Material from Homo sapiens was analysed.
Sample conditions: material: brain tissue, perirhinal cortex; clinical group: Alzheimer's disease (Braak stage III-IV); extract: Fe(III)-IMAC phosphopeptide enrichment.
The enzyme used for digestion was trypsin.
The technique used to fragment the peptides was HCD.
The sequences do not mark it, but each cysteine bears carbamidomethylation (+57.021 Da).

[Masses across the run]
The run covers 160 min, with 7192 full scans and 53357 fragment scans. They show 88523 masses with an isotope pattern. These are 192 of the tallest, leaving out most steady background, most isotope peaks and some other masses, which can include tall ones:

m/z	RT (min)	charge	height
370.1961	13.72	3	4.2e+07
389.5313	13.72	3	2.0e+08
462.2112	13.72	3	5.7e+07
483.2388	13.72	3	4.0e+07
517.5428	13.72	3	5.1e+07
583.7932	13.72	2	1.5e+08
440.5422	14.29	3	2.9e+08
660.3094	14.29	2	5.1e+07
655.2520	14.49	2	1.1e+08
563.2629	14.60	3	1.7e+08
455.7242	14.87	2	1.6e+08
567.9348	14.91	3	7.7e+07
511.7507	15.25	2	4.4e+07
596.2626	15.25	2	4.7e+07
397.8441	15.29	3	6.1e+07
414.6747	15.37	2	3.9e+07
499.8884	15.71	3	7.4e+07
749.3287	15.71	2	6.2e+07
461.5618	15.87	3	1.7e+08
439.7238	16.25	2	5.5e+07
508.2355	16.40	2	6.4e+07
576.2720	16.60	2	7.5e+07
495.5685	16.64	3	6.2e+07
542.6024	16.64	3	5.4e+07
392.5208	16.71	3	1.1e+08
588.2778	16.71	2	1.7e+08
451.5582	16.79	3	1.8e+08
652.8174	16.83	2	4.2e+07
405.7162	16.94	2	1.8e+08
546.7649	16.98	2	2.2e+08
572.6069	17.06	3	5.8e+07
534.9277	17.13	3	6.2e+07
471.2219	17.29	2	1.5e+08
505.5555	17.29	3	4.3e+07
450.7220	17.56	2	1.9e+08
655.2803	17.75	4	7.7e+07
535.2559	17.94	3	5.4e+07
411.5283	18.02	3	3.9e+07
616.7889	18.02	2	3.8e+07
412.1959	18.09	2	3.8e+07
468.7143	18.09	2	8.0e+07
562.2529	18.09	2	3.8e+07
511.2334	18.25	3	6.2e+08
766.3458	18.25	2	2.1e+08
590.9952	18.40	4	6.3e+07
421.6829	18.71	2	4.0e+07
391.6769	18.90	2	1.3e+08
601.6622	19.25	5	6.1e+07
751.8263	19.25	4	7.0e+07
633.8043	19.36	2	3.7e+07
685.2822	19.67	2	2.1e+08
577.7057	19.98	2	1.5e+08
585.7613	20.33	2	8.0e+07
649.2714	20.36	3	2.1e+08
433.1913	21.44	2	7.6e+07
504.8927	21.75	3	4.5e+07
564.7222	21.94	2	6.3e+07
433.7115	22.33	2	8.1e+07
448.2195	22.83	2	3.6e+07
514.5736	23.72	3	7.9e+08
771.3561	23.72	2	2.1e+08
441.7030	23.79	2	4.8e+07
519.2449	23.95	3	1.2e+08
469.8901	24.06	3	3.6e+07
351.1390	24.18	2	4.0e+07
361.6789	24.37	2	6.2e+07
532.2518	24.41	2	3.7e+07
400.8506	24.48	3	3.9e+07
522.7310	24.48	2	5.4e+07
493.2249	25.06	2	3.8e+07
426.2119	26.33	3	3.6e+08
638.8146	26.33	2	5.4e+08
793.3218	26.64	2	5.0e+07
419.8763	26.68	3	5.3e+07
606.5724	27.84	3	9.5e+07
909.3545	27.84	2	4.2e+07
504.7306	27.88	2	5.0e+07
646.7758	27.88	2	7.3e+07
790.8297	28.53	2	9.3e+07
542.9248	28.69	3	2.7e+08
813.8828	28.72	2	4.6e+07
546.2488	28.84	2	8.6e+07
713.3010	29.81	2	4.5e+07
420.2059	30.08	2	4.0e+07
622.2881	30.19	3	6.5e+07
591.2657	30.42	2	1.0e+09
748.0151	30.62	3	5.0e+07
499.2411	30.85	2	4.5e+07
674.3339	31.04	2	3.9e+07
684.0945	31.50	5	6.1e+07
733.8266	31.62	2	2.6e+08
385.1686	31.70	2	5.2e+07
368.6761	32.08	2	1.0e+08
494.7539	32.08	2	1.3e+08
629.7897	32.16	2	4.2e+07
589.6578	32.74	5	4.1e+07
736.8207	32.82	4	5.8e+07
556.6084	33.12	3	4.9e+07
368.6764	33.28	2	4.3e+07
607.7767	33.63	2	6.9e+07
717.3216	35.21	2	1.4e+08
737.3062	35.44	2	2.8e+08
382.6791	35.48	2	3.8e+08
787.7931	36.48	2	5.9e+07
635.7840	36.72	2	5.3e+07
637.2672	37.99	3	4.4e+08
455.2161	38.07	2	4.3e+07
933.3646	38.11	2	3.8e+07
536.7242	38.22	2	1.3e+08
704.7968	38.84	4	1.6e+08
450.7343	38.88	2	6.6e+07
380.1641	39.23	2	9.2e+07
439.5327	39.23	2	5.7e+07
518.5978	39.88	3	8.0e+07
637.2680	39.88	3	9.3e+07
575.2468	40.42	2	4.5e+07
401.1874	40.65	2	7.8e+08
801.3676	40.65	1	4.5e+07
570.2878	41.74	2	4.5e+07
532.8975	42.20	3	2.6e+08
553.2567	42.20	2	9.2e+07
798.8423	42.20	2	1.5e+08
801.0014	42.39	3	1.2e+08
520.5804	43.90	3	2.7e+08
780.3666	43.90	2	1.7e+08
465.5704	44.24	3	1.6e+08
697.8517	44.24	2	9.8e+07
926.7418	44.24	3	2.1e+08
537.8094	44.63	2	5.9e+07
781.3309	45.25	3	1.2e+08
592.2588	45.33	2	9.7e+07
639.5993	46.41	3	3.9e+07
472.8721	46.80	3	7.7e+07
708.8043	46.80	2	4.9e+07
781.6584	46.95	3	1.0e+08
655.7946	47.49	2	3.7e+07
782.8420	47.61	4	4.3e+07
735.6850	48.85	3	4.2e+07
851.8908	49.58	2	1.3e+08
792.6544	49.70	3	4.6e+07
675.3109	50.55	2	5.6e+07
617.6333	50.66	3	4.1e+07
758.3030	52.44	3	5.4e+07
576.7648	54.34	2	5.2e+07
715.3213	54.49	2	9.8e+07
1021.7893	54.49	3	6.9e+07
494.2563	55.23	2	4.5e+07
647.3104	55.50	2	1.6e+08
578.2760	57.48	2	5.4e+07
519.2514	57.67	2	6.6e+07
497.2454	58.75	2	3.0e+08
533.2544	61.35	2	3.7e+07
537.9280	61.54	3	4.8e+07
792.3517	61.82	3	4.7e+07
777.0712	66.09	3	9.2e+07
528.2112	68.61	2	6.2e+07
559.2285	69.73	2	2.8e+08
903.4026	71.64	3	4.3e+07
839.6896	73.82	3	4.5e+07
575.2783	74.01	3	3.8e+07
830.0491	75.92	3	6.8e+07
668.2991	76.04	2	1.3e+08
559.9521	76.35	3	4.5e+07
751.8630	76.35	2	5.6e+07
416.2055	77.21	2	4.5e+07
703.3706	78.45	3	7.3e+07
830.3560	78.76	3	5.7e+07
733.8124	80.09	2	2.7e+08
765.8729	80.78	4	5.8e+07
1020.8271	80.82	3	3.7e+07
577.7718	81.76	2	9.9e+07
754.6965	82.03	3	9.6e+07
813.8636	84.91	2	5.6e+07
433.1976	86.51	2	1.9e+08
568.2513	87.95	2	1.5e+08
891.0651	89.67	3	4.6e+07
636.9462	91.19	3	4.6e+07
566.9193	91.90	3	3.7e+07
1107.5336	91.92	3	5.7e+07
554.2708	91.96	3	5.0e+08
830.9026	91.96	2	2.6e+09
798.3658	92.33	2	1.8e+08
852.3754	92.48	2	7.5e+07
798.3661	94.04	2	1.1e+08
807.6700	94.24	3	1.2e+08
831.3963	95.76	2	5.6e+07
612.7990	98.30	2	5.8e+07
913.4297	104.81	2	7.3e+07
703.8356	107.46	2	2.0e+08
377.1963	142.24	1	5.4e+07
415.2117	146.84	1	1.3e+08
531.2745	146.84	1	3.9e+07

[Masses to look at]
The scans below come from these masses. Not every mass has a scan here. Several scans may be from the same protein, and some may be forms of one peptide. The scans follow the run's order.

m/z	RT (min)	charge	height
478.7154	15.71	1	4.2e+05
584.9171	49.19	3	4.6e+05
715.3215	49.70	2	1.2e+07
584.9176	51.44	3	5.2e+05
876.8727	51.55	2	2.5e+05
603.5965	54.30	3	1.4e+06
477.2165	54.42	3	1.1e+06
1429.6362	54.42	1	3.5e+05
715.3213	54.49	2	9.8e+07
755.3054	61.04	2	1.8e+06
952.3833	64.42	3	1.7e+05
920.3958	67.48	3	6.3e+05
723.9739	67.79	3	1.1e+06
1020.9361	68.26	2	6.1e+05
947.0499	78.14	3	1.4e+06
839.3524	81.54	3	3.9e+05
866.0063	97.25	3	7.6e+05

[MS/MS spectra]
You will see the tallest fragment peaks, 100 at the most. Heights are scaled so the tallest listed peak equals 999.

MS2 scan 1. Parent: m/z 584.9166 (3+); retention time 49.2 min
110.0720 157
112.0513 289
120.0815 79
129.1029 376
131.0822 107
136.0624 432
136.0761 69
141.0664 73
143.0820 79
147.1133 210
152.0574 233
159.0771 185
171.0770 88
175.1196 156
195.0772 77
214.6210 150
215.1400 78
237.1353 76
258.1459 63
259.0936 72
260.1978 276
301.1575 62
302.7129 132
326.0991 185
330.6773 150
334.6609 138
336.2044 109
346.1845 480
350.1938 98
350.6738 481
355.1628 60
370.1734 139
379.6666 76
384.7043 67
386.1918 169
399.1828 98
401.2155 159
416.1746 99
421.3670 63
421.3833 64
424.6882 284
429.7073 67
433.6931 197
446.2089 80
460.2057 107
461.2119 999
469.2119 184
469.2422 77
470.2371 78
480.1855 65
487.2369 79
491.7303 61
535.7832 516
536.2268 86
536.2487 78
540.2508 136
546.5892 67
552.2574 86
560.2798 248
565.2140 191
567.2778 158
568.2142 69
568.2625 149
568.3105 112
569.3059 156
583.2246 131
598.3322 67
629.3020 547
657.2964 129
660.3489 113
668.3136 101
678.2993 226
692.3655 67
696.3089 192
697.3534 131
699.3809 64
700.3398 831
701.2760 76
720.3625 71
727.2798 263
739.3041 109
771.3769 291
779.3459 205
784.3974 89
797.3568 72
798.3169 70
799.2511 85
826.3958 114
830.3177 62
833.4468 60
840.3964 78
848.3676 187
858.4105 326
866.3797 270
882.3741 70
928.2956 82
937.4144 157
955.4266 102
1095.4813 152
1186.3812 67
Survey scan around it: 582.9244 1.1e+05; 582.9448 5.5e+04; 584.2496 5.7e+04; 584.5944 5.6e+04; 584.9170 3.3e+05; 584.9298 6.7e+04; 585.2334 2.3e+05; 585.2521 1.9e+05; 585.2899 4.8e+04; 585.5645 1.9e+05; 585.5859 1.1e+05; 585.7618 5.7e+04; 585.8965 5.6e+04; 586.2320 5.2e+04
Explained peaks: 175.1196 [y1]; 346.1845 [y3]; 461.2119 [y4]; 560.2798 [y5]; 727.2798 [y6]; 798.3169 [y7]; 583.2246 [b5]; 696.3089 [b6]; 797.3568 [b7]; 399.1828 [b7++]; 955.4266 [b9]; 629.3020 [y6-H3PO4]; 700.3398 [y7-H3PO4]; 350.6738 [y7-H3PO4++]; 771.3769 [y8-H3PO4]; 386.1918 [y8-H3PO4++]; 858.4105 [y9-H3PO4]; 429.7073 [y9-H3PO4++]; 565.2140 [b5-H2O]; 598.3322 [b6-H3PO4]; 678.2993 [b6-H2O]; 699.3809 [b7-H3PO4]; 779.3459 [b7-H2O]; 350.1938 [b7-H3PO4++]; 866.3797 [b8-H2O]; 433.6931 [b8-H2O++]; 937.4144 [b9-H2O]; 469.2119 [b9-H2O++]; 1095.4813 [b11-H3PO4]; 668.3136 [a6]; 552.2574 [prec-H3PO4+++]; 131.0822 [AS-CO internal]; 141.0664 [AS-H2O internal]; 143.0820 [AA internal]; 159.0771 [AS internal]; 215.1400 [LT internal]
Call: SRT(+79.97)ASLTSAAS(+79.97)VDGNR
Conf.: 0.50
Could also be: S(+79.97)RTASLTSAAS(+79.97)VDGNR [0.45]; SRTAS(+79.97)LTSAAS(+79.97)VDGNR [0.05]
From: Protein NDRG2 (NDRG2, Q9UN36)

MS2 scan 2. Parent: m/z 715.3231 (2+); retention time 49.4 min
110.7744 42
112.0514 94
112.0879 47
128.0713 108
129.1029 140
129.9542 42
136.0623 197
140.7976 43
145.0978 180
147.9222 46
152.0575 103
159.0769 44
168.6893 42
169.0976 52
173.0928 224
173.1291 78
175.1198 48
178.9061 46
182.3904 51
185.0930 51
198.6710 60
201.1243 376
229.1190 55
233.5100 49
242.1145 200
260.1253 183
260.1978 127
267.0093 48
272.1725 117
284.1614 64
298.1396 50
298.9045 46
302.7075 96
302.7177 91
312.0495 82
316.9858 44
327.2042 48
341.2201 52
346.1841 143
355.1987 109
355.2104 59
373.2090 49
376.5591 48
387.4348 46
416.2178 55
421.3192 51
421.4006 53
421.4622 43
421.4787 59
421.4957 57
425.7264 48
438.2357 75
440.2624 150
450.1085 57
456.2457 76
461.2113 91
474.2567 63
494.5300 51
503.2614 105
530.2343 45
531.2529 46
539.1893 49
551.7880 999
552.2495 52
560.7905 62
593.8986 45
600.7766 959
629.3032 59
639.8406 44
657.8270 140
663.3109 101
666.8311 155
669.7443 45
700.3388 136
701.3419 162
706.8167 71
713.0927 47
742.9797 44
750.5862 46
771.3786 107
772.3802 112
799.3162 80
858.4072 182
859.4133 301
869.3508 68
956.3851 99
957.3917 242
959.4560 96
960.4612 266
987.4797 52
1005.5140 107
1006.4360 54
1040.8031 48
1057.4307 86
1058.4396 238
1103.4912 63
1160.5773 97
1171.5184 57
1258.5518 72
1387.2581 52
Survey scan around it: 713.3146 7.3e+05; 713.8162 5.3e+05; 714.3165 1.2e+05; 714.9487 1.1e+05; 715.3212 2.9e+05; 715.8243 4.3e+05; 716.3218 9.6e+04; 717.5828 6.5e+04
Explained peaks: 175.1198 [y1]; 346.1841 [y3]; 461.2113 [y4]; 869.3508 [y8]; 956.3851 [y9]; 1057.4307 [y10]; 173.0928 [b2]; 260.1253 [b3]; 373.2090 [b4]; 474.2567 [b5]; 629.3032 [y6-H3PO4]; 700.3388 [y7-H3PO4]; 771.3786 [y8-H3PO4]; 858.4072 [y9-H3PO4]; 959.4560 [y10-H3PO4]; 242.1145 [b3-H2O]; 355.1987 [b4-H2O]; 456.2457 [b5-H2O]; 772.3802 [b9-H3PO4]; 145.0978 [a2]; 112.0879 [imm R-NH3]
Call: TASLTSAAS(+79.97)VDGNR
Conf.: 0.99
From: Protein NDRG2 (NDRG2, Q9UN36)

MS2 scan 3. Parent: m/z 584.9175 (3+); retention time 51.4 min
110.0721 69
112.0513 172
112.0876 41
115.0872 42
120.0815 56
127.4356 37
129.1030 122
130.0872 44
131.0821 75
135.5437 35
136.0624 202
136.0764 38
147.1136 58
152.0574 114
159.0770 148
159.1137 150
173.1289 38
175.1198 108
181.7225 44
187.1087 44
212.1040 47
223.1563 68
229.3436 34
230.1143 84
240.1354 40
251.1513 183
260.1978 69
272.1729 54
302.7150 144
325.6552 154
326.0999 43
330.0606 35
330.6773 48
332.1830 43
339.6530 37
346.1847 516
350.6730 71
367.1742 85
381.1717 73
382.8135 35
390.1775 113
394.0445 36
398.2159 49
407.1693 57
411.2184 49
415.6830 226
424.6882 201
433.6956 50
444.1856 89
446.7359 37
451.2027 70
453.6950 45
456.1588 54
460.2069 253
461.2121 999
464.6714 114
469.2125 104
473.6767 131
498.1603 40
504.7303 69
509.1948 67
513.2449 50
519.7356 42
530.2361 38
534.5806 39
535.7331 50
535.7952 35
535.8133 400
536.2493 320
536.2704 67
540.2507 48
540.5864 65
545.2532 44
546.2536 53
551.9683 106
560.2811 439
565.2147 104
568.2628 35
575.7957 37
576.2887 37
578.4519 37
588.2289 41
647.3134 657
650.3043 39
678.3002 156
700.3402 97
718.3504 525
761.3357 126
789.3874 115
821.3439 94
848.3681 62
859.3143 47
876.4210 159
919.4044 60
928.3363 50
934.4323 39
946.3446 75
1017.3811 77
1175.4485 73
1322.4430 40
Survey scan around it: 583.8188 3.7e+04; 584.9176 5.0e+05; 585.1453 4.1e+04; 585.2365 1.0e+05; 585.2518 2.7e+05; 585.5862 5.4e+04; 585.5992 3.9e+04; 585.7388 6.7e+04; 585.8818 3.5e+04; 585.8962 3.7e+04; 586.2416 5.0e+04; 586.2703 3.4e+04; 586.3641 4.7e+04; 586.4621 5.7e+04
Compared with scan 2, the neutral mass is about 323.10 Da heavier. Shared peaks include scan 2's y1, y3 and y4.
Explained peaks: 175.1198 [y1]; 346.1847 [y3]; 461.2121 [y4]; 560.2811 [y5]; 647.3134 [y6]; 718.3504 [y7]; 789.3874 [y8]; 876.4210 [y9]; 444.1856 [y4-NH3]; 700.3402 [y7-H2O]; 350.6730 [y7-H2O++]; 398.2159 [b4-H3PO4]; 565.2147 [b5-H3PO4]; 678.3002 [b6-H3PO4]; 339.6530 [b6-H3PO4++]; 859.3143 [b7-H2O]; 390.1775 [b7-H3PO4++]; 946.3446 [b8-H2O]; 433.6956 [b8-H3PO4++]; 473.6767 [b8-H2O++]; 1017.3811 [b9-H2O]; 469.2125 [b9-H3PO4++]; 509.1948 [b9-H2O++]; 504.7303 [b10-H3PO4++]; 1175.4485 [b11-H2O]; 588.2289 [b11-H2O++]; 131.0821 [SA-CO internal]; 159.0770 [SA internal]; 159.1137 [SV-CO internal]; 187.1087 [SV internal]; 212.1040 [SAA-H2O internal]; 230.1143 [SAA internal]; 112.0876 [imm R-NH3]
Call: S(+79.97)RTAS(+79.97)LTSAASVDGNR
Conf.: 0.70
Could also be: SRT(+79.97)AS(+79.97)LTSAASVDGNR [0.25]
From: Protein NDRG2 (NDRG2, Q9UN36)

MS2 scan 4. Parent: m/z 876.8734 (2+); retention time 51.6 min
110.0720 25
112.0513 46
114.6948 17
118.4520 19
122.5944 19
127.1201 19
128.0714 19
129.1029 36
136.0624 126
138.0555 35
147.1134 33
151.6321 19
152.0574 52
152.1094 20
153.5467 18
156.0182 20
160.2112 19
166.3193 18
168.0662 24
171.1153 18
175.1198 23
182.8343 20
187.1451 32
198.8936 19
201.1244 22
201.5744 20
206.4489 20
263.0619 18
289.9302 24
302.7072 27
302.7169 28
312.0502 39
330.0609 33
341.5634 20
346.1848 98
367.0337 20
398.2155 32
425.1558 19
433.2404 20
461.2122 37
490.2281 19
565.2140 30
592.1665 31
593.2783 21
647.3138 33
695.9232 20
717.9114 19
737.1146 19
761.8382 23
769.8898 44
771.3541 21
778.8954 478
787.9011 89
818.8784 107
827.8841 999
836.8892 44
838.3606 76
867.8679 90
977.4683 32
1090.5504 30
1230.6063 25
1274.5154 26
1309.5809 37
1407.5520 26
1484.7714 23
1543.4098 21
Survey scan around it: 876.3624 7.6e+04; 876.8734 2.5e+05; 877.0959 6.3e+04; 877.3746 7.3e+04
Against scan 2, the neutral mass is about 323.10 Da heavier. The peaks in common include scan 2's y1, y3 and y4.
Explained peaks: 175.1198 [y1]; 346.1848 [y3]; 461.2122 [y4]; 647.3138 [y6]; 977.4683 [y10]; 1090.5504 [y11]; 425.1558 [b3]; 1407.5520 [b13]; 1230.6063 [y13-H3PO4]; 398.2155 [b4-H3PO4]; 565.2140 [b5-H3PO4]; 1274.5154 [b12-H2O]; 1309.5809 [b13-H3PO4]; 827.8841 [prec-H3PO4++]; 867.8679 [prec-H2O++]
Call: S(+79.97)RTAS(+79.97)LTSAASVDGNR
Conf.: 0.90
Could also be: SRT(+79.97)AS(+79.97)LTSAASVDGNR [0.05]
From: Protein NDRG2 (NDRG2, Q9UN36)

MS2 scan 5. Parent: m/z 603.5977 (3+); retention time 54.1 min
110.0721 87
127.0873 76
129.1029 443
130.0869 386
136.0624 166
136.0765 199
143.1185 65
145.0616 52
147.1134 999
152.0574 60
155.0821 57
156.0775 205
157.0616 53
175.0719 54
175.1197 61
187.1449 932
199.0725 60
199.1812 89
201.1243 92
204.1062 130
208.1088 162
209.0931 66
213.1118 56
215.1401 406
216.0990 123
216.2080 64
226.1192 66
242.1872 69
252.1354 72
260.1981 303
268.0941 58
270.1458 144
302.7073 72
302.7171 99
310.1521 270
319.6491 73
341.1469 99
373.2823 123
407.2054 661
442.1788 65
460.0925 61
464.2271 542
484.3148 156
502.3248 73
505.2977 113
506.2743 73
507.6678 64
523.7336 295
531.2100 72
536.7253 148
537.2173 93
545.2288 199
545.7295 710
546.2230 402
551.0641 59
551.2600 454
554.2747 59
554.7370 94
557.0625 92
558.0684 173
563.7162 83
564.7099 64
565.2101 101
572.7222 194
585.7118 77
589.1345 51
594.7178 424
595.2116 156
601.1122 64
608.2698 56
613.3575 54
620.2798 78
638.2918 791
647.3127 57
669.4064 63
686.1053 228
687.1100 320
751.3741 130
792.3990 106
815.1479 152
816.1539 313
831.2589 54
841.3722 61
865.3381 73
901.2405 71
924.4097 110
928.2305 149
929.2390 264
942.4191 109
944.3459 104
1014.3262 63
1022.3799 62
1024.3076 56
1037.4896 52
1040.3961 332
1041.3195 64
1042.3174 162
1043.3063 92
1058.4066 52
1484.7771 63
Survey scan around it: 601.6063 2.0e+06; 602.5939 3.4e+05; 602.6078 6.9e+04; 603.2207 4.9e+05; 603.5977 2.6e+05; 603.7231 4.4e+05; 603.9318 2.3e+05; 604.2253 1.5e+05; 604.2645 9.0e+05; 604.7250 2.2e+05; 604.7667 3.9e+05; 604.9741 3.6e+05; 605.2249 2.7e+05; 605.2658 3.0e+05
Explained peaks: 156.0775 [y1]; 310.1521 [y3]; 407.2054 [y4]; 204.1062 [y4++]; 464.2271 [y5]; 551.2600 [y6]; 638.2918 [y7]; 319.6491 [y7++]; 751.3741 [y8]; 215.1401 [b2]; 1058.4066 [b10]; 620.2798 [y7-H2O]; 1040.3961 [b10-H2O]; 187.1449 [a2]; 252.1354 [GPP internal]; 110.0721 [imm H]
Call: TLSQS(+79.97)SESGTLSSGPPGH
Conf.: 0.25
Could also be: TLS(+79.97)QSSESGTLSSGPPGH [0.25]; TLSQSSES(+79.97)GTLSSGPPGH [0.15]; TLSQSS(+79.97)ESGTLSSGPPGH [0.15]
From: Protein NDRG2 (NDRG2, Q9UN36)

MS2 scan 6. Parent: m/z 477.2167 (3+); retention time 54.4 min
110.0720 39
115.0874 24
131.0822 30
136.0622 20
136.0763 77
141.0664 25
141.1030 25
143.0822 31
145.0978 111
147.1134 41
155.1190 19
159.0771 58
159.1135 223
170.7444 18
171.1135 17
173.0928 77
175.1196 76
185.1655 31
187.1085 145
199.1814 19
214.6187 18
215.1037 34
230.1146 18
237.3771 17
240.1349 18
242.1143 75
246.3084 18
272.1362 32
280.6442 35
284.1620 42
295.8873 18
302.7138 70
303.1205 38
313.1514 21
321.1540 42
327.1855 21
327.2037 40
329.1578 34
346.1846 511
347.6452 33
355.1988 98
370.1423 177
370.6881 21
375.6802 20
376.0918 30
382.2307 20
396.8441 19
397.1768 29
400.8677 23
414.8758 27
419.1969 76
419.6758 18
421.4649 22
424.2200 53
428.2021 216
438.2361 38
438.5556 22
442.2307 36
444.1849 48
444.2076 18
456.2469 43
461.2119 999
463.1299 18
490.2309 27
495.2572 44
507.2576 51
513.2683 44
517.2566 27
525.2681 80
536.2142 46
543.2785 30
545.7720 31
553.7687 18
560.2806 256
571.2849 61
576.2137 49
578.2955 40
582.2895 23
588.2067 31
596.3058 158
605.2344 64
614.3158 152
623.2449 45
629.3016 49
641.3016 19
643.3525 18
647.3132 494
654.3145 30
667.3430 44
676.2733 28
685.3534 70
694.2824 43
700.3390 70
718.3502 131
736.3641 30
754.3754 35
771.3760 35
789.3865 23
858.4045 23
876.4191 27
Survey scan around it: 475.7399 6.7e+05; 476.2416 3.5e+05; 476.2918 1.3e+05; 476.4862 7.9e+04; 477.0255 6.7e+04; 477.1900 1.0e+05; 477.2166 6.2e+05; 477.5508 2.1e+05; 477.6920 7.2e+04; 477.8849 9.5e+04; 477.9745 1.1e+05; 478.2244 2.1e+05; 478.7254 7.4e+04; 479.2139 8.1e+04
Same neutral mass as scan 2, in a different charge state, but 5 min later. A modification may sit on another residue here, which would move the fragments between the two sites. The peaks in common include scan 2's b2, y1, y3 and y4.
Explained peaks: 175.1196 [y1]; 346.1846 [y3]; 461.2119 [y4]; 560.2806 [y5]; 280.6442 [y5++]; 647.3132 [y6]; 718.3502 [y7]; 789.3865 [y8]; 876.4191 [y9]; 173.0928 [b2]; 272.1362 [y2-NH3]; 329.1578 [y3-NH3]; 444.1849 [y4-NH3]; 629.3016 [y6-H2O]; 700.3390 [y7-H2O]; 771.3760 [y8-H2O]; 858.4045 [y9-H2O]; 242.1143 [b3-H3PO4]; 355.1988 [b4-H3PO4]; 456.2469 [b5-H3PO4]; 536.2142 [b5-H2O]; 543.2785 [b6-H3PO4]; 623.2449 [b6-H2O]; 614.3158 [b7-H3PO4]; 694.2824 [b7-H2O]; 685.3534 [b8-H3PO4]; 145.0978 [a2]; 115.0874 [AA-CO internal]; 131.0822 [SA-CO internal]; 141.0664 [SA-H2O internal]; 143.0822 [AA internal]; 159.0771 [SA internal]; 159.1135 [SV-CO internal]; 187.1085 [SV internal]; 215.1037 [VD internal]; 230.1146 [SAA internal]
Call: TAS(+79.97)LTSAASVDGNR
Conf.: 0.95
From: Protein NDRG2 (NDRG2, Q9UN36)

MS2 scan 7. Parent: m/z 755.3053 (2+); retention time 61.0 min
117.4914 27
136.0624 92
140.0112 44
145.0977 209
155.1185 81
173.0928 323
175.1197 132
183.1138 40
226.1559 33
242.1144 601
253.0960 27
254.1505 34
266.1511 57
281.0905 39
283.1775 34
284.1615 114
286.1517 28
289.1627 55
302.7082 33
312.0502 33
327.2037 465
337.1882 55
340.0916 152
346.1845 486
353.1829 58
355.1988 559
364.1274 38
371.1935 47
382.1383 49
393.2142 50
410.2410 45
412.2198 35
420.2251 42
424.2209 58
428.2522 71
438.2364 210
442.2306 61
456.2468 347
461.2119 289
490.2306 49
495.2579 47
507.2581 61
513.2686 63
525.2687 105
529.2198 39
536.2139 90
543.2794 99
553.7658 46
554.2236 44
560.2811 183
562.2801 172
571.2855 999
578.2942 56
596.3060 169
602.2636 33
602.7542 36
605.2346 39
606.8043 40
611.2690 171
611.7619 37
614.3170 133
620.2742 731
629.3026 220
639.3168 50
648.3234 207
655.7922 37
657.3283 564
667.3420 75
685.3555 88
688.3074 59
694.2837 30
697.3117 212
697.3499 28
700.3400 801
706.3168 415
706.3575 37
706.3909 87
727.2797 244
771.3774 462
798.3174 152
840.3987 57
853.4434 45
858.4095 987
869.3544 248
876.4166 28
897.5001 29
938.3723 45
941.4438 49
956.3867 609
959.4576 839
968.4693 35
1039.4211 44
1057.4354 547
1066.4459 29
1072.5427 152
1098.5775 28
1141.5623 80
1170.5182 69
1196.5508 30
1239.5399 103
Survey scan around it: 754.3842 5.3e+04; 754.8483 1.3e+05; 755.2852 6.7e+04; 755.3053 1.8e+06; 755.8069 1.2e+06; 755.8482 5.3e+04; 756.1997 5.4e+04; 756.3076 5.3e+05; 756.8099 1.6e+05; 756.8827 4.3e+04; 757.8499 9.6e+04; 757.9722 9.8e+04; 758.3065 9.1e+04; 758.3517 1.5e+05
Against scan 2, this peptide measures about 79.96 Da heavier. Shared peaks include scan 2's b2, y1, y3, y4, y8, y9 and y10. Moved by the same mass: scan 2's b3 to 340.0916, b5 to 554.2236.
Explained peaks: 175.1197 [y1]; 289.1627 [y2]; 346.1845 [y3]; 461.2119 [y4]; 560.2811 [y5]; 727.2797 [y6]; 798.3174 [y7]; 869.3544 [y8]; 956.3867 [y9]; 1057.4354 [y10]; 529.2198 [y10++]; 1170.5182 [y11]; 173.0928 [b2]; 340.0916 [b3]; 554.2236 [b5]; 629.3026 [y6-H3PO4]; 700.3400 [y7-H3PO4]; 771.3774 [y8-H3PO4]; 858.4095 [y9-H3PO4]; 938.3723 [y9-H2O]; 959.4576 [y10-H3PO4]; 1039.4211 [y10-H2O]; 1072.5427 [y11-H3PO4]; 1239.5399 [y12-H3PO4]; 620.2742 [y12-H3PO4++]; 655.7922 [y13-H3PO4++]; 242.1144 [b3-H3PO4]; 355.1988 [b4-H3PO4]; 456.2468 [b5-H3PO4]; 536.2139 [b5-H2O]; 543.2794 [b6-H3PO4]; 614.3170 [b7-H3PO4]; 694.2837 [b7-H2O]; 685.3555 [b8-H3PO4]; 1066.4459 [b11-H3PO4]; 145.0977 [a2]; 706.3168 [prec-H3PO4++]; 253.0960 [S(+79.97)L-CO internal]; 281.0905 [S(+79.97)L internal]; 364.1274 [S(+79.97)LT-H2O internal]; 382.1383 [S(+79.97)LT internal]
Call: TAS(+79.97)LTSAAS(+79.97)VDGNR
Conf.: 0.99
From: Protein NDRG2 (NDRG2, Q9UN36)

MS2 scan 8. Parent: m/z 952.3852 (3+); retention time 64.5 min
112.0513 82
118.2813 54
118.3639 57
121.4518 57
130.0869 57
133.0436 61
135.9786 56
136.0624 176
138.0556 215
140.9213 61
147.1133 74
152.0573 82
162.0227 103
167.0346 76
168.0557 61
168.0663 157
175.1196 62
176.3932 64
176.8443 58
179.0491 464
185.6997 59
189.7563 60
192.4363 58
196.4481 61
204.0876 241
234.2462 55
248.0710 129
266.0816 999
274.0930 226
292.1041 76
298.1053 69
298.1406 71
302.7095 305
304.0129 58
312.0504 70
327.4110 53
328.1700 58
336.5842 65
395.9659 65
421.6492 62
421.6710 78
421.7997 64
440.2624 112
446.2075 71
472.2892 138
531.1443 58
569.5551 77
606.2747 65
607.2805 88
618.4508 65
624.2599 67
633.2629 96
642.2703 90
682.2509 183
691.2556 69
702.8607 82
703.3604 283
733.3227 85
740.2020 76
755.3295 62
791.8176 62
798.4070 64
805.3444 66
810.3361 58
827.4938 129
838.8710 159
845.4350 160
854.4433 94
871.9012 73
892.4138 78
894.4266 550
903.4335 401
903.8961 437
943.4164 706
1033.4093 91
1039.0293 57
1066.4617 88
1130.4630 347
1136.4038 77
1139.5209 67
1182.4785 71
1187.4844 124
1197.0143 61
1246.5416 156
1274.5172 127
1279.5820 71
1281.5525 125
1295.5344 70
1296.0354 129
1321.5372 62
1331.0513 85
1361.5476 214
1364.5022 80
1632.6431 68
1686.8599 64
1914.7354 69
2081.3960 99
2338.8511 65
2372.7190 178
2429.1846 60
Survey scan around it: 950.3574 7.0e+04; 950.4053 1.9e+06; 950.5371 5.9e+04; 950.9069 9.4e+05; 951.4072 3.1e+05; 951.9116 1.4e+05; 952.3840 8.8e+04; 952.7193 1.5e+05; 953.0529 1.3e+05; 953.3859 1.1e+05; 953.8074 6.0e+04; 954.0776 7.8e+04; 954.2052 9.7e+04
Explained peaks: 179.0491 [y1]; 266.0816 [y2]; 1033.4093 [y9]; 1130.4630 [y10]; 1187.4844 [y11]; 1274.5172 [y12]; 1361.5476 [y13]; 1136.4038 [b9]; 691.2556 [b12++]; 1295.5344 [b24++]; 248.0710 [y2-H2O]; 1066.4617 [y10-CH4SO]; 440.2624 [b4-H3PO4]; 1182.4785 [b11-H3PO4]; 642.2703 [b12-H3PO4++]; 682.2509 [b12-H2O++]; 1197.0143 [b23-H3PO4++]; 1246.5416 [b24-H3PO4++]; 133.0436 [imm C(cam)]; 1296.0354 [b24++ M+1]
Call: S(+79.97)RTLS(+79.97)QSSESGTLSSGPPGHTM(+15.99)EVSC
Conf.: 0.30
Could also be: S(+79.97)RTLSQS(+79.97)SESGTLSSGPPGHTM(+15.99)EVSC [0.15]; SRT(+79.97)LS(+79.97)QSSESGTLSSGPPGHTM(+15.99)EVSC [0.10]; S(+79.97)RTLSQSS(+79.97)ESGTLSSGPPGHTM(+15.99)EVSC [0.10]
From: Protein NDRG2 (NDRG2, Q9UN36), if the peptide is right

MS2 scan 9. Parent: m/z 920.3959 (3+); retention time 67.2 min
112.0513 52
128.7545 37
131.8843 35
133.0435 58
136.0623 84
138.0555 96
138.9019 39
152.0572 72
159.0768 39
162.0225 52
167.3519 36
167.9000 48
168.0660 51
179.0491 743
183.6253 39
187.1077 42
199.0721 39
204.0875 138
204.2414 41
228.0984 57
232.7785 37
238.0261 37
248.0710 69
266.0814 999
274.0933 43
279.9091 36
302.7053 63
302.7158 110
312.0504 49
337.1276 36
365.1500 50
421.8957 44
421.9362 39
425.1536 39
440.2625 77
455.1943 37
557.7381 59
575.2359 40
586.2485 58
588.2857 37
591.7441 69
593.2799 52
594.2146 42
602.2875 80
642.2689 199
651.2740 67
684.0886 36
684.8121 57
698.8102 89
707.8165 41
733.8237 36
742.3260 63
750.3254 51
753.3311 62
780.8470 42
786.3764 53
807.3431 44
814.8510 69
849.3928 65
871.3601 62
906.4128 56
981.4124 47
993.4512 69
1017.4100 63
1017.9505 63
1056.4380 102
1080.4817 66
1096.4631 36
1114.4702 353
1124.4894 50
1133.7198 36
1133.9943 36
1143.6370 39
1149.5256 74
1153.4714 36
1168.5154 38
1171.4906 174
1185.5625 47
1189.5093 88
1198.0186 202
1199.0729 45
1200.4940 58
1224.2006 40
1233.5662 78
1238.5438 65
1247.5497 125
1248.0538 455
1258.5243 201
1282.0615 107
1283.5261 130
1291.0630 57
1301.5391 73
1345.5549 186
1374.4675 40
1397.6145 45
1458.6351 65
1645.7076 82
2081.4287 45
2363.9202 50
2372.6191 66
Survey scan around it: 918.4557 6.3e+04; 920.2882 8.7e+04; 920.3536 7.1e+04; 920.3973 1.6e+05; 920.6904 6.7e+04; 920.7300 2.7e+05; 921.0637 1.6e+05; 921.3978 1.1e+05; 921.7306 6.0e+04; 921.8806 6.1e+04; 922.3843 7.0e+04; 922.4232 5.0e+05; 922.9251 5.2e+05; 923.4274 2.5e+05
Explained peaks: 179.0491 [y1]; 266.0814 [y2]; 365.1500 [y3]; 1017.4100 [y9]; 1114.4702 [y10]; 557.7381 [y10++]; 1171.4906 [y11]; 586.2485 [y11++]; 1258.5243 [y12]; 1345.5549 [y13]; 1458.6351 [y14]; 425.1536 [b3]; 753.3311 [b6]; 1056.4380 [b9]; 1200.4940 [b11]; 1301.5391 [b12]; 651.2740 [b12++]; 707.8165 [b13++]; 1645.7076 [b16]; 1198.0186 [b23++]; 1247.5497 [b24++]; 1291.0630 [b25++]; 248.0710 [y2-H2O]; 1096.4631 [y10-H2O]; 1153.4714 [y11-H2O]; 440.2625 [b4-H3PO4]; 455.1943 [b8-H2O++]; 591.7441 [b11-H2O++]; 1283.5261 [b12-H2O]; 602.2875 [b12-H3PO4++]; 642.2689 [b12-H2O++]; 698.8102 [b13-H2O++]; 742.3260 [b14-H2O++]; 814.8510 [b16-NH3++]; 1124.4894 [b22-H2O++]; 1189.5093 [b23-NH3++]; 1238.5438 [b24-H2O++]; 1282.0615 [b25-H2O++]; 159.0768 [GT internal]; 187.1077 [VS internal]; 133.0435 [imm C(cam)]
Call: S(+79.97)RTLSQSSESGTLSSGPPGHTMEVSC
Conf.: 0.55
Could also be: SRT(+79.97)LSQSSESGTLSSGPPGHTMEVSC [0.35]; SRTLS(+79.97)QSSESGTLSSGPPGHTMEVSC [0.10]
From: Protein NDRG2 (NDRG2, Q9UN36)

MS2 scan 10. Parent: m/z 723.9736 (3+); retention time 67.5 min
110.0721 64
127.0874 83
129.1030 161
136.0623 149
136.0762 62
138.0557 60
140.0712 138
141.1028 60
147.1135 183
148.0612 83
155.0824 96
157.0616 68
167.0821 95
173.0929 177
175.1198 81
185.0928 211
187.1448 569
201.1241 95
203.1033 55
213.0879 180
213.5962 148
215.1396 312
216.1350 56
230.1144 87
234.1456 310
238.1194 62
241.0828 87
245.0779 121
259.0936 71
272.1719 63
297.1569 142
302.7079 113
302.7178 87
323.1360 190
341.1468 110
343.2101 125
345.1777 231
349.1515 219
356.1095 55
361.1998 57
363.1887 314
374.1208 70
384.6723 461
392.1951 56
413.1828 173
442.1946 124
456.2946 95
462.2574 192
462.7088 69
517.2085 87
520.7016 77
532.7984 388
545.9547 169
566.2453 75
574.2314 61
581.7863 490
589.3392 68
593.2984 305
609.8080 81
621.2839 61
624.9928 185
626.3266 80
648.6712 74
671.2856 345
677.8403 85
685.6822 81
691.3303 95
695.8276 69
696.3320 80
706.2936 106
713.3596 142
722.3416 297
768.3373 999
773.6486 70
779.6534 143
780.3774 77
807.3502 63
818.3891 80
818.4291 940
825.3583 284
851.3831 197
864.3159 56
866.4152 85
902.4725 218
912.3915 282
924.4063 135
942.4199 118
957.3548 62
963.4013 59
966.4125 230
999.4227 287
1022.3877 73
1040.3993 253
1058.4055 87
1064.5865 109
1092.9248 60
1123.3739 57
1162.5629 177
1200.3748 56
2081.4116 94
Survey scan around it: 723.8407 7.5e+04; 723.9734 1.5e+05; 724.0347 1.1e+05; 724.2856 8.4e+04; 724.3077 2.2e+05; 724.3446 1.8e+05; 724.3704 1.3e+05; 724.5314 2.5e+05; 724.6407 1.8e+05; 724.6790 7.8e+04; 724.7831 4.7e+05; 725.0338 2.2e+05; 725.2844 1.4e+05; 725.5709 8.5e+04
Explained peaks: 148.0612 [y1]; 517.2085 [y4]; 574.2314 [y5]; 671.2856 [y6]; 768.3373 [y7]; 384.6723 [y7++]; 825.3583 [y8]; 413.1828 [y8++]; 912.3915 [y9]; 999.4227 [y10]; 215.1396 [b2]; 957.3548 [b9]; 1058.4055 [b10]; 807.3502 [y8-H2O]; 1040.3993 [b10-H2O]; 187.1448 [a2]; 345.1777 [LSSG internal]; 621.2839 [PPGHTM internal]; 110.0721 [imm H]
Call: TLS(+79.97)QSSESGTLSSGPPGHTME
Conf.: 0.35
Could also be: TLSQS(+79.97)SESGTLSSGPPGHTME [0.30]; TLSQSS(+79.97)ESGTLSSGPPGHTME [0.20]; TLSQSSES(+79.97)GTLSSGPPGHTME [0.15]
From: Protein NDRG2 (NDRG2, Q9UN36)

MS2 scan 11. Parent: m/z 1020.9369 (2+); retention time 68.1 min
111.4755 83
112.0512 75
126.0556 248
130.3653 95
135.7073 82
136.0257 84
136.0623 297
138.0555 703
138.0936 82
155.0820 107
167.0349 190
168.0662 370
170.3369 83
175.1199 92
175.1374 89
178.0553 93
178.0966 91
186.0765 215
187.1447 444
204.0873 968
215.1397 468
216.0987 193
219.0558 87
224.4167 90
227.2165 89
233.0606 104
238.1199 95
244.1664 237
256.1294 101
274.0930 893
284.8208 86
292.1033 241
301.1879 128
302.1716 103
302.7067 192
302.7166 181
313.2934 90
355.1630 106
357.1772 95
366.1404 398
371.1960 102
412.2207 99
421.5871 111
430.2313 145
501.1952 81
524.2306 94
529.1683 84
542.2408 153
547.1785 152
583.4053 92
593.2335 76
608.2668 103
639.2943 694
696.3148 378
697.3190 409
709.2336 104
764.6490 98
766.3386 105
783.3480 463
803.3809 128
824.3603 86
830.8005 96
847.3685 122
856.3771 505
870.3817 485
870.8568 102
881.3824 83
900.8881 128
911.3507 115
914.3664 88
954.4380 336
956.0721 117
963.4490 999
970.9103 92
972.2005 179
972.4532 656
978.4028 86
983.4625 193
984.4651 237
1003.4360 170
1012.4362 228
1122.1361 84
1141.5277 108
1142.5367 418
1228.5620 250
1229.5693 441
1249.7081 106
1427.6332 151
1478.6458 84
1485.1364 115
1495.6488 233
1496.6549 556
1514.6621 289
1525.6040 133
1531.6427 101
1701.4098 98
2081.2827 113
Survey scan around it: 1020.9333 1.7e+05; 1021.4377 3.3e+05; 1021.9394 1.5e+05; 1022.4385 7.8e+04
Explained peaks: 542.2408 [y5]; 639.2943 [y6]; 696.3148 [y7]; 783.3480 [y8]; 870.3817 [y9]; 983.4625 [y10]; 1141.5277 [y12]; 1228.5620 [y13]; 215.1397 [b2]; 302.1716 [b3]; 430.2313 [b4]; 524.2306 [y5-H2O]; 412.2207 [b4-H2O]; 187.1447 [a2]; 984.4651 [y10 M+1]
Call: TLSQS(+79.97)SESGTLSSGPPGHTM
Conf.: 0.70
Could also be: TLSQSS(+79.97)ESGTLSSGPPGHTM [0.25]
From: Protein NDRG2 (NDRG2, Q9UN36)

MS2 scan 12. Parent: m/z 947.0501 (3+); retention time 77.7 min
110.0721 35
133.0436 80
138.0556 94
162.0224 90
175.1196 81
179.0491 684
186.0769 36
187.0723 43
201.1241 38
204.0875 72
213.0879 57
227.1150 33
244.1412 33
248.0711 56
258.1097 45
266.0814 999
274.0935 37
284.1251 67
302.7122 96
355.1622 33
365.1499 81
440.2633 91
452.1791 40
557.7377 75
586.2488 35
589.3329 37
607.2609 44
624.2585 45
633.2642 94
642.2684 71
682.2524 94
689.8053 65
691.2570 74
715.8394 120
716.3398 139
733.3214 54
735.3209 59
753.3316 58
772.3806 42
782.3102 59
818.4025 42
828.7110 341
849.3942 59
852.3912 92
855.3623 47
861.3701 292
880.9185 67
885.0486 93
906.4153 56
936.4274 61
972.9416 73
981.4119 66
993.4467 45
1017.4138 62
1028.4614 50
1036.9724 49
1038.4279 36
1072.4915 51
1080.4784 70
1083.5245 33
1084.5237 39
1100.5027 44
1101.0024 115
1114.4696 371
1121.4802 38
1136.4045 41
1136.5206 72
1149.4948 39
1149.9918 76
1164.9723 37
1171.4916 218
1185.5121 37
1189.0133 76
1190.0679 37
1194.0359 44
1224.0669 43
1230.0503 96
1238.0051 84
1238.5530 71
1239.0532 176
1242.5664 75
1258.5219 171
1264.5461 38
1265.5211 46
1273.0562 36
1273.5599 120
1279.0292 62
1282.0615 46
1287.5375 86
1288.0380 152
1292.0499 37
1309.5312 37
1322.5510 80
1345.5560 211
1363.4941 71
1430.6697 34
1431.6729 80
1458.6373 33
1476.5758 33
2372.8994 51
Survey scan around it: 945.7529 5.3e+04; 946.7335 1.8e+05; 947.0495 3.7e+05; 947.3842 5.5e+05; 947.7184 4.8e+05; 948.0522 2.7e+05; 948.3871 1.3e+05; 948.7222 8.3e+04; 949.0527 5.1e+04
Explained peaks: 179.0491 [y1]; 266.0814 [y2]; 365.1499 [y3]; 1017.4138 [y9]; 1114.4696 [y10]; 557.7377 [y10++]; 1171.4916 [y11]; 586.2488 [y11++]; 1258.5219 [y12]; 1345.5560 [y13]; 1458.6373 [y14]; 244.1412 [b2]; 753.3316 [b6]; 1136.4045 [b9]; 691.2570 [b12++]; 1238.0051 [b23++]; 1287.5375 [b24++]; 248.0711 [y2-H2O]; 227.1150 [b2-NH3]; 440.2633 [b4-H3PO4]; 607.2609 [b5-H2O]; 735.3209 [b6-H2O]; 1038.4279 [b9-H3PO4]; 1363.4941 [b12-H2O]; 642.2684 [b12-H3PO4++]; 682.2524 [b12-H2O++]; 1476.5758 [b13-H2O]; 782.3102 [b14-H2O++]; 1164.9723 [b22-NH3++]; 1189.0133 [b23-H3PO4++]; 1238.5530 [b24-H3PO4++]; 1279.0292 [b24-NH3++]; 1282.0615 [b25-H3PO4++]; 1322.5510 [b25-NH3++]; 201.1241 [LS internal]; 110.0721 [imm H]; 133.0436 [imm C(cam)]; 1239.0532 [b24-H3PO4++ M+1]; 1288.0380 [b24++ M+1]
Call: SRT(+79.97)LSQS(+79.97)SESGTLSSGPPGHTMEVSC
Conf.: 0.45
Could also be: SRT(+79.97)LS(+79.97)QSSESGTLSSGPPGHTMEVSC [0.25]; SRT(+79.97)LSQSS(+79.97)ESGTLSSGPPGHTMEVSC [0.20]
From: Protein NDRG2 (NDRG2, Q9UN36)

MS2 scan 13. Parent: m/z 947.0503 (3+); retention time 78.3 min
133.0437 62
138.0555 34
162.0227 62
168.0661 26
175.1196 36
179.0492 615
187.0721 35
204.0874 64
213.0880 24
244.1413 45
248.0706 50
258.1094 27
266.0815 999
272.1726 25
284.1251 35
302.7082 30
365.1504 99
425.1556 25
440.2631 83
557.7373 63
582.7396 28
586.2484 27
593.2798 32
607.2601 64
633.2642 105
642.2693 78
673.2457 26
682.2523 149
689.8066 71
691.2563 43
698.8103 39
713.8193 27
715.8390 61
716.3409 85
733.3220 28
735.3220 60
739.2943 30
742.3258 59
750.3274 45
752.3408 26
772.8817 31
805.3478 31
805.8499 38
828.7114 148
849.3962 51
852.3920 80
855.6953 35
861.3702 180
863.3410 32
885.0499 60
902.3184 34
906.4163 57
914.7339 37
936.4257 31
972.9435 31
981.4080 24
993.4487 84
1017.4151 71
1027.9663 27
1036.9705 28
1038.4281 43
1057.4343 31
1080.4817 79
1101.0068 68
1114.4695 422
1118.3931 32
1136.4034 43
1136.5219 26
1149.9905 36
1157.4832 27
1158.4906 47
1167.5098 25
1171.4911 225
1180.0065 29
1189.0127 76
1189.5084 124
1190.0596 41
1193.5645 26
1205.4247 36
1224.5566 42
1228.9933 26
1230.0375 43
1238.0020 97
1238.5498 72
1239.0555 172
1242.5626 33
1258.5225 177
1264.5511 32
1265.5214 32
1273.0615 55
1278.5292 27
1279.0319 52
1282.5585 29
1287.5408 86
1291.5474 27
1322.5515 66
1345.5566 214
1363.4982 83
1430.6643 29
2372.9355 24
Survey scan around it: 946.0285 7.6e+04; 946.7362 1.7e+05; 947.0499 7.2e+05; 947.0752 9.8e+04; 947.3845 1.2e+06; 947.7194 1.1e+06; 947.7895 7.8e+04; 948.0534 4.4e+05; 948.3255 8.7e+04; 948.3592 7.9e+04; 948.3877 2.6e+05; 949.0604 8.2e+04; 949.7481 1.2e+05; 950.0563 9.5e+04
Explained peaks: 179.0492 [y1]; 266.0815 [y2]; 365.1504 [y3]; 863.3410 [y7]; 1017.4151 [y9]; 1114.4695 [y10]; 557.7373 [y10++]; 1171.4911 [y11]; 586.2484 [y11++]; 1258.5225 [y12]; 1345.5566 [y13]; 244.1413 [b2]; 425.1556 [b3]; 1136.4034 [b9]; 691.2563 [b12++]; 1057.4343 [b20++]; 1238.0020 [b23++]; 1287.5408 [b24++]; 248.0706 [y2-H2O]; 440.2631 [b4-H3PO4]; 607.2601 [b5-H3PO4]; 735.3220 [b6-H3PO4]; 902.3184 [b7-H2O]; 1038.4281 [b9-H3PO4]; 1118.3931 [b9-H2O]; 1205.4247 [b10-H2O]; 1363.4982 [b12-H2O]; 642.2693 [b12-H3PO4++]; 682.2523 [b12-H2O++]; 698.8103 [b13-H3PO4++]; 742.3258 [b14-H3PO4++]; 1189.0127 [b23-H3PO4++]; 1228.9933 [b23-H2O++]; 1238.5498 [b24-H3PO4++]; 1278.5292 [b24-H2O++]; 1279.0319 [b24-NH3++]; 133.0437 [imm C(cam)]; 1189.5084 [b23-H3PO4++ M+1]; 1239.0555 [b24-H3PO4++ M+1]
Call: SRT(+79.97)LS(+79.97)QSSESGTLSSGPPGHTMEVSC
Conf.: 0.90
Could also be: S(+79.97)RTLS(+79.97)QSSESGTLSSGPPGHTMEVSC [0.10]
From: Protein NDRG2 (NDRG2, Q9UN36)

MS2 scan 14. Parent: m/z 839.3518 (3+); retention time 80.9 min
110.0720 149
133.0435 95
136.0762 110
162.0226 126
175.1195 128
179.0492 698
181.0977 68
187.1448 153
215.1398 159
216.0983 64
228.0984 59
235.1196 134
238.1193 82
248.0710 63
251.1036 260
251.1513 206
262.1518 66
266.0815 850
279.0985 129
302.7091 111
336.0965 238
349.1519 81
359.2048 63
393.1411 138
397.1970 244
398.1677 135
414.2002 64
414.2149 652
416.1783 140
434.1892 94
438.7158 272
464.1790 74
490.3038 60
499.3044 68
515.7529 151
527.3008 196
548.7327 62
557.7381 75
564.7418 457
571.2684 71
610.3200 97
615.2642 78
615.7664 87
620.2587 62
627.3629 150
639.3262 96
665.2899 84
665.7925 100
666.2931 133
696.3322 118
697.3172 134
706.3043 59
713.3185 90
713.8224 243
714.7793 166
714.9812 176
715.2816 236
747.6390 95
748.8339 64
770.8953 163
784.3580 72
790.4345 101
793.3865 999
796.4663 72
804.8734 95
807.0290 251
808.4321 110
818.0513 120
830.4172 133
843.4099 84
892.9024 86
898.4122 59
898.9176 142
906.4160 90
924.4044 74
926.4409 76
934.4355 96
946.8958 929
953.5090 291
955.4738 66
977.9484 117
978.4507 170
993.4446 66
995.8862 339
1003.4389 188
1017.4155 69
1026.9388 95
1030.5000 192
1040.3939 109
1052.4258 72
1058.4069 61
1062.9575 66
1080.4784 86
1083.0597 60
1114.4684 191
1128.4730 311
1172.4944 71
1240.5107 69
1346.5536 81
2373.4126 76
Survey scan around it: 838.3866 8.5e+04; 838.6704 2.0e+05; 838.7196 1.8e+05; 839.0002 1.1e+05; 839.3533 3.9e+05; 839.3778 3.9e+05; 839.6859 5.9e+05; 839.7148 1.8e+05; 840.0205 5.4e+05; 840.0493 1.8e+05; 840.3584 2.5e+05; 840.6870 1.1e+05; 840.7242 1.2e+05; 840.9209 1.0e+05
Explained peaks: 179.0492 [y1]; 266.0815 [y2]; 1017.4155 [y9]; 1114.4684 [y10]; 557.7381 [y10++]; 215.1398 [b2]; 1058.4069 [b10]; 248.0710 [y2-H2O]; 548.7327 [y10-H2O++]; 1040.3939 [b10-H2O]; 1240.5107 [b12-H2O]; 187.1448 [a2]; 110.0720 [imm H]; 133.0435 [imm C(cam)]
Call: TLS(+79.97)QSSESGTLSSGPPGHTMEVSC
Conf.: 0.30
Could also be: TLSQS(+79.97)SESGTLSSGPPGHTMEVSC [0.25]; TLSQSS(+79.97)ESGTLSSGPPGHTMEVSC [0.20]; TLSQSSES(+79.97)GTLSSGPPGHTMEVSC [0.10]
From: Protein NDRG2 (NDRG2, Q9UN36)

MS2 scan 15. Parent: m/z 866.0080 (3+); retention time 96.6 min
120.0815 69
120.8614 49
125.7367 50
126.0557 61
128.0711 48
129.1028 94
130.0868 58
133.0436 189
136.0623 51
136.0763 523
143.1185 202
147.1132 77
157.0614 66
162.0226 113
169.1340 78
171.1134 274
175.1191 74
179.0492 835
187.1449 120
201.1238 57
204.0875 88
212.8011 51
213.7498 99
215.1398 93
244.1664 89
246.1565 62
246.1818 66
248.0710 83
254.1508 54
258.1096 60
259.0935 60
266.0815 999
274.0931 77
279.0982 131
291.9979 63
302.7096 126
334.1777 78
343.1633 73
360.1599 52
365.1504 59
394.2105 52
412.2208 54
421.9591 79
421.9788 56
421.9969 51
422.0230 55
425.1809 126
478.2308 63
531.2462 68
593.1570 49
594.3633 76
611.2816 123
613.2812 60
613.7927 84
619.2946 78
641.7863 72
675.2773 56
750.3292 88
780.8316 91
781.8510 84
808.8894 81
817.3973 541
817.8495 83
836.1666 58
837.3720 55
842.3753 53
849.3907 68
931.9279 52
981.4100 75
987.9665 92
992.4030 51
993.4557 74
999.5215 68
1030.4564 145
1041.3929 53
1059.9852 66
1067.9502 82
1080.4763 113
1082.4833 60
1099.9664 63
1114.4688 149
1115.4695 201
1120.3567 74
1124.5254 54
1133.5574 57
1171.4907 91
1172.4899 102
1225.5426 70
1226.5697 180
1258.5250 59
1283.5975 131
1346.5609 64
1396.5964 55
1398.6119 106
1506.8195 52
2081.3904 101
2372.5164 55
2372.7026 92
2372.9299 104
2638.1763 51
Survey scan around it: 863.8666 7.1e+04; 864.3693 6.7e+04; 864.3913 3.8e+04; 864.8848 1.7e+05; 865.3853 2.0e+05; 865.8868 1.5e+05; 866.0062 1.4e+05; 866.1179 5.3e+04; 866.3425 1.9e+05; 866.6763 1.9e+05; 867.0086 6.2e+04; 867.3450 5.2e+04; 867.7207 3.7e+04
Explained peaks: 179.0492 [y1]; 266.0815 [y2]; 365.1504 [y3]; 1114.4688 [y10]; 1171.4907 [y11]; 1258.5250 [y12]; 215.1398 [b2]; 248.0710 [y2-H2O]; 412.2208 [b4-H3PO4]; 1120.3567 [b10-H2O]; 187.1449 [a2]; 360.1599 [MEV internal]; 133.0436 [imm C(cam)]; 1115.4695 [y10 M+1]; 1172.4899 [y11 M+1]
Call: TLS(+79.97)QS(+79.97)SESGTLSSGPPGHTMEVSC
Conf.: 0.15
Could also be: TLS(+79.97)QSS(+79.97)ESGTLSSGPPGHTMEVSC [0.15]; TLS(+79.97)QSSES(+79.97)GTLSSGPPGHTMEVSC [0.10]; TLSQS(+79.97)SES(+79.97)GTLSSGPPGHTMEVSC [0.10]
From: Protein NDRG2 (NDRG2, Q9UN36), if the peptide is right

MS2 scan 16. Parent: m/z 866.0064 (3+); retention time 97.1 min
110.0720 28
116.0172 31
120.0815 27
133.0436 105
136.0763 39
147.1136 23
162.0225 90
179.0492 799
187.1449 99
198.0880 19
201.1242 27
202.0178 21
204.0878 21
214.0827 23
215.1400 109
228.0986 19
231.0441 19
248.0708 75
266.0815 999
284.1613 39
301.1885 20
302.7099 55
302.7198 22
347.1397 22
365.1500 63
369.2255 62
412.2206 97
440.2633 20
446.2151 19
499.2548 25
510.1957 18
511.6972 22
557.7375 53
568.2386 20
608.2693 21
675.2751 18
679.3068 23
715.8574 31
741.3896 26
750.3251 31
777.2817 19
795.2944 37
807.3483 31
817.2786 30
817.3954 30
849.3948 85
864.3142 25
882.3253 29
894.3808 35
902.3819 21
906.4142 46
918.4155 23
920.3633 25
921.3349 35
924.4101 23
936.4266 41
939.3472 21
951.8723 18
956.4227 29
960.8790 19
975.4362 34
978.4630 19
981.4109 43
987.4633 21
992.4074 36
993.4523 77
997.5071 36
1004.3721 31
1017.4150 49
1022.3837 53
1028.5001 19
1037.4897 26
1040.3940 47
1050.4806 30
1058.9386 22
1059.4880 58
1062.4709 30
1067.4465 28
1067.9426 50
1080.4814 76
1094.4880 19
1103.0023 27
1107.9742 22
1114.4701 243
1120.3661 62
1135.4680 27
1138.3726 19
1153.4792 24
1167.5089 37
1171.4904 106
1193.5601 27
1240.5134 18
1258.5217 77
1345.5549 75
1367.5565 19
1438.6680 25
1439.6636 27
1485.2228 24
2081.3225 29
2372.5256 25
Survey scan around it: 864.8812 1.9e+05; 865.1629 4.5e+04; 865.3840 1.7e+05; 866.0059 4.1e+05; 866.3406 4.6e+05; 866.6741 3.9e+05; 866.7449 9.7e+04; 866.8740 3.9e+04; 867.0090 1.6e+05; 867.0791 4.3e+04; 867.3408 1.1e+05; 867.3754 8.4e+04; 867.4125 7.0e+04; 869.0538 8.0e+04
Against scan 13, this peptide measures about 243.13 Da lighter. The peaks in common include scan 13's y2, y3, y9, y10, y10++, y11, y12 and y13.
Explained peaks: 179.0492 [y1]; 266.0815 [y2]; 365.1500 [y3]; 920.3633 [y8]; 1017.4150 [y9]; 1114.4701 [y10]; 557.7375 [y10++]; 1171.4904 [y11]; 1258.5217 [y12]; 1345.5549 [y13]; 215.1400 [b2]; 510.1957 [b4]; 1138.3726 [b10]; 248.0708 [y2-H2O]; 347.1397 [y3-H2O]; 284.1613 [b3-H3PO4]; 412.2206 [b4-H3PO4]; 499.2548 [b5-H3PO4]; 795.2944 [b7-H3PO4]; 882.3253 [b8-H3PO4]; 939.3472 [b9-H3PO4]; 1040.3940 [b10-H3PO4]; 1120.3661 [b10-H2O]; 1153.4792 [b11-H3PO4]; 1240.5134 [b12-H3PO4]; 1067.4465 [b21-H3PO4++]; 187.1449 [a2]; 201.1242 [LS internal]; 110.0720 [imm H]; 133.0436 [imm C(cam)]; 1067.9426 [b21-H3PO4++ M+1]
Call: TLS(+79.97)QSS(+79.97)ESGTLSSGPPGHTMEVSC
Conf.: 0.65
Could also be: TLS(+79.97)QSSES(+79.97)GTLSSGPPGHTMEVSC [0.25]
From: Protein NDRG2 (NDRG2, Q9UN36)

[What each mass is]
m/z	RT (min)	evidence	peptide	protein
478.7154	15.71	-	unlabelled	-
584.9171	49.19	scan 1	SRT(+79.97)ASLTSAAS(+79.97)VDGNR (site uncertain)	NDRG2
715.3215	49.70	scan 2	TASLTSAAS(+79.97)VDGNR	NDRG2
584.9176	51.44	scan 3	S(+79.97)RTAS(+79.97)LTSAASVDGNR (site uncertain)	NDRG2
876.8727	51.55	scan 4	S(+79.97)RTAS(+79.97)LTSAASVDGNR (site uncertain)	NDRG2
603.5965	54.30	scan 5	TLSQS(+79.97)SESGTLSSGPPGH (site uncertain)	NDRG2
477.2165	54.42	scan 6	TAS(+79.97)LTSAASVDGNR	NDRG2
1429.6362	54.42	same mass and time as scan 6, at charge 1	TAS(+79.97)LTSAASVDGNR	NDRG2
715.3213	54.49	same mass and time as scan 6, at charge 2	TAS(+79.97)LTSAASVDGNR	NDRG2
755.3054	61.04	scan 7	TAS(+79.97)LTSAAS(+79.97)VDGNR	NDRG2
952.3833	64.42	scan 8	S(+79.97)RTLS(+79.97)QSSESGTLSSGPPGHTM(+15.99)EVSC (only a guess)	NDRG2, if the peptide is right
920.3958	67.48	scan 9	S(+79.97)RTLSQSSESGTLSSGPPGHTMEVSC (site uncertain)	NDRG2
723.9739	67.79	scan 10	TLS(+79.97)QSSESGTLSSGPPGHTME (site uncertain)	NDRG2
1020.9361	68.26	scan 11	TLSQS(+79.97)SESGTLSSGPPGHTM (site uncertain)	NDRG2
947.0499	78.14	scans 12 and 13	SRT(+79.97)LS(+79.97)QSSESGTLSSGPPGHTMEVSC (site uncertain)	NDRG2
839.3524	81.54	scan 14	TLS(+79.97)QSSESGTLSSGPPGHTMEVSC (site uncertain)	NDRG2
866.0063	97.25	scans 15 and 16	TLS(+79.97)QSS(+79.97)ESGTLSSGPPGHTMEVSC (site uncertain)	NDRG2

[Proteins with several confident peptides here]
- Scans 1, 2, 3, 4, 5, 6, 7, 9, 10, 11, 12, 13, 14 and 16: 7 peptides of Protein NDRG2 (NDRG2, Q9UN36). These scans cover residues 328-343 and 346-371 of its 371 residues. Scans 8 and 15 may belong here too.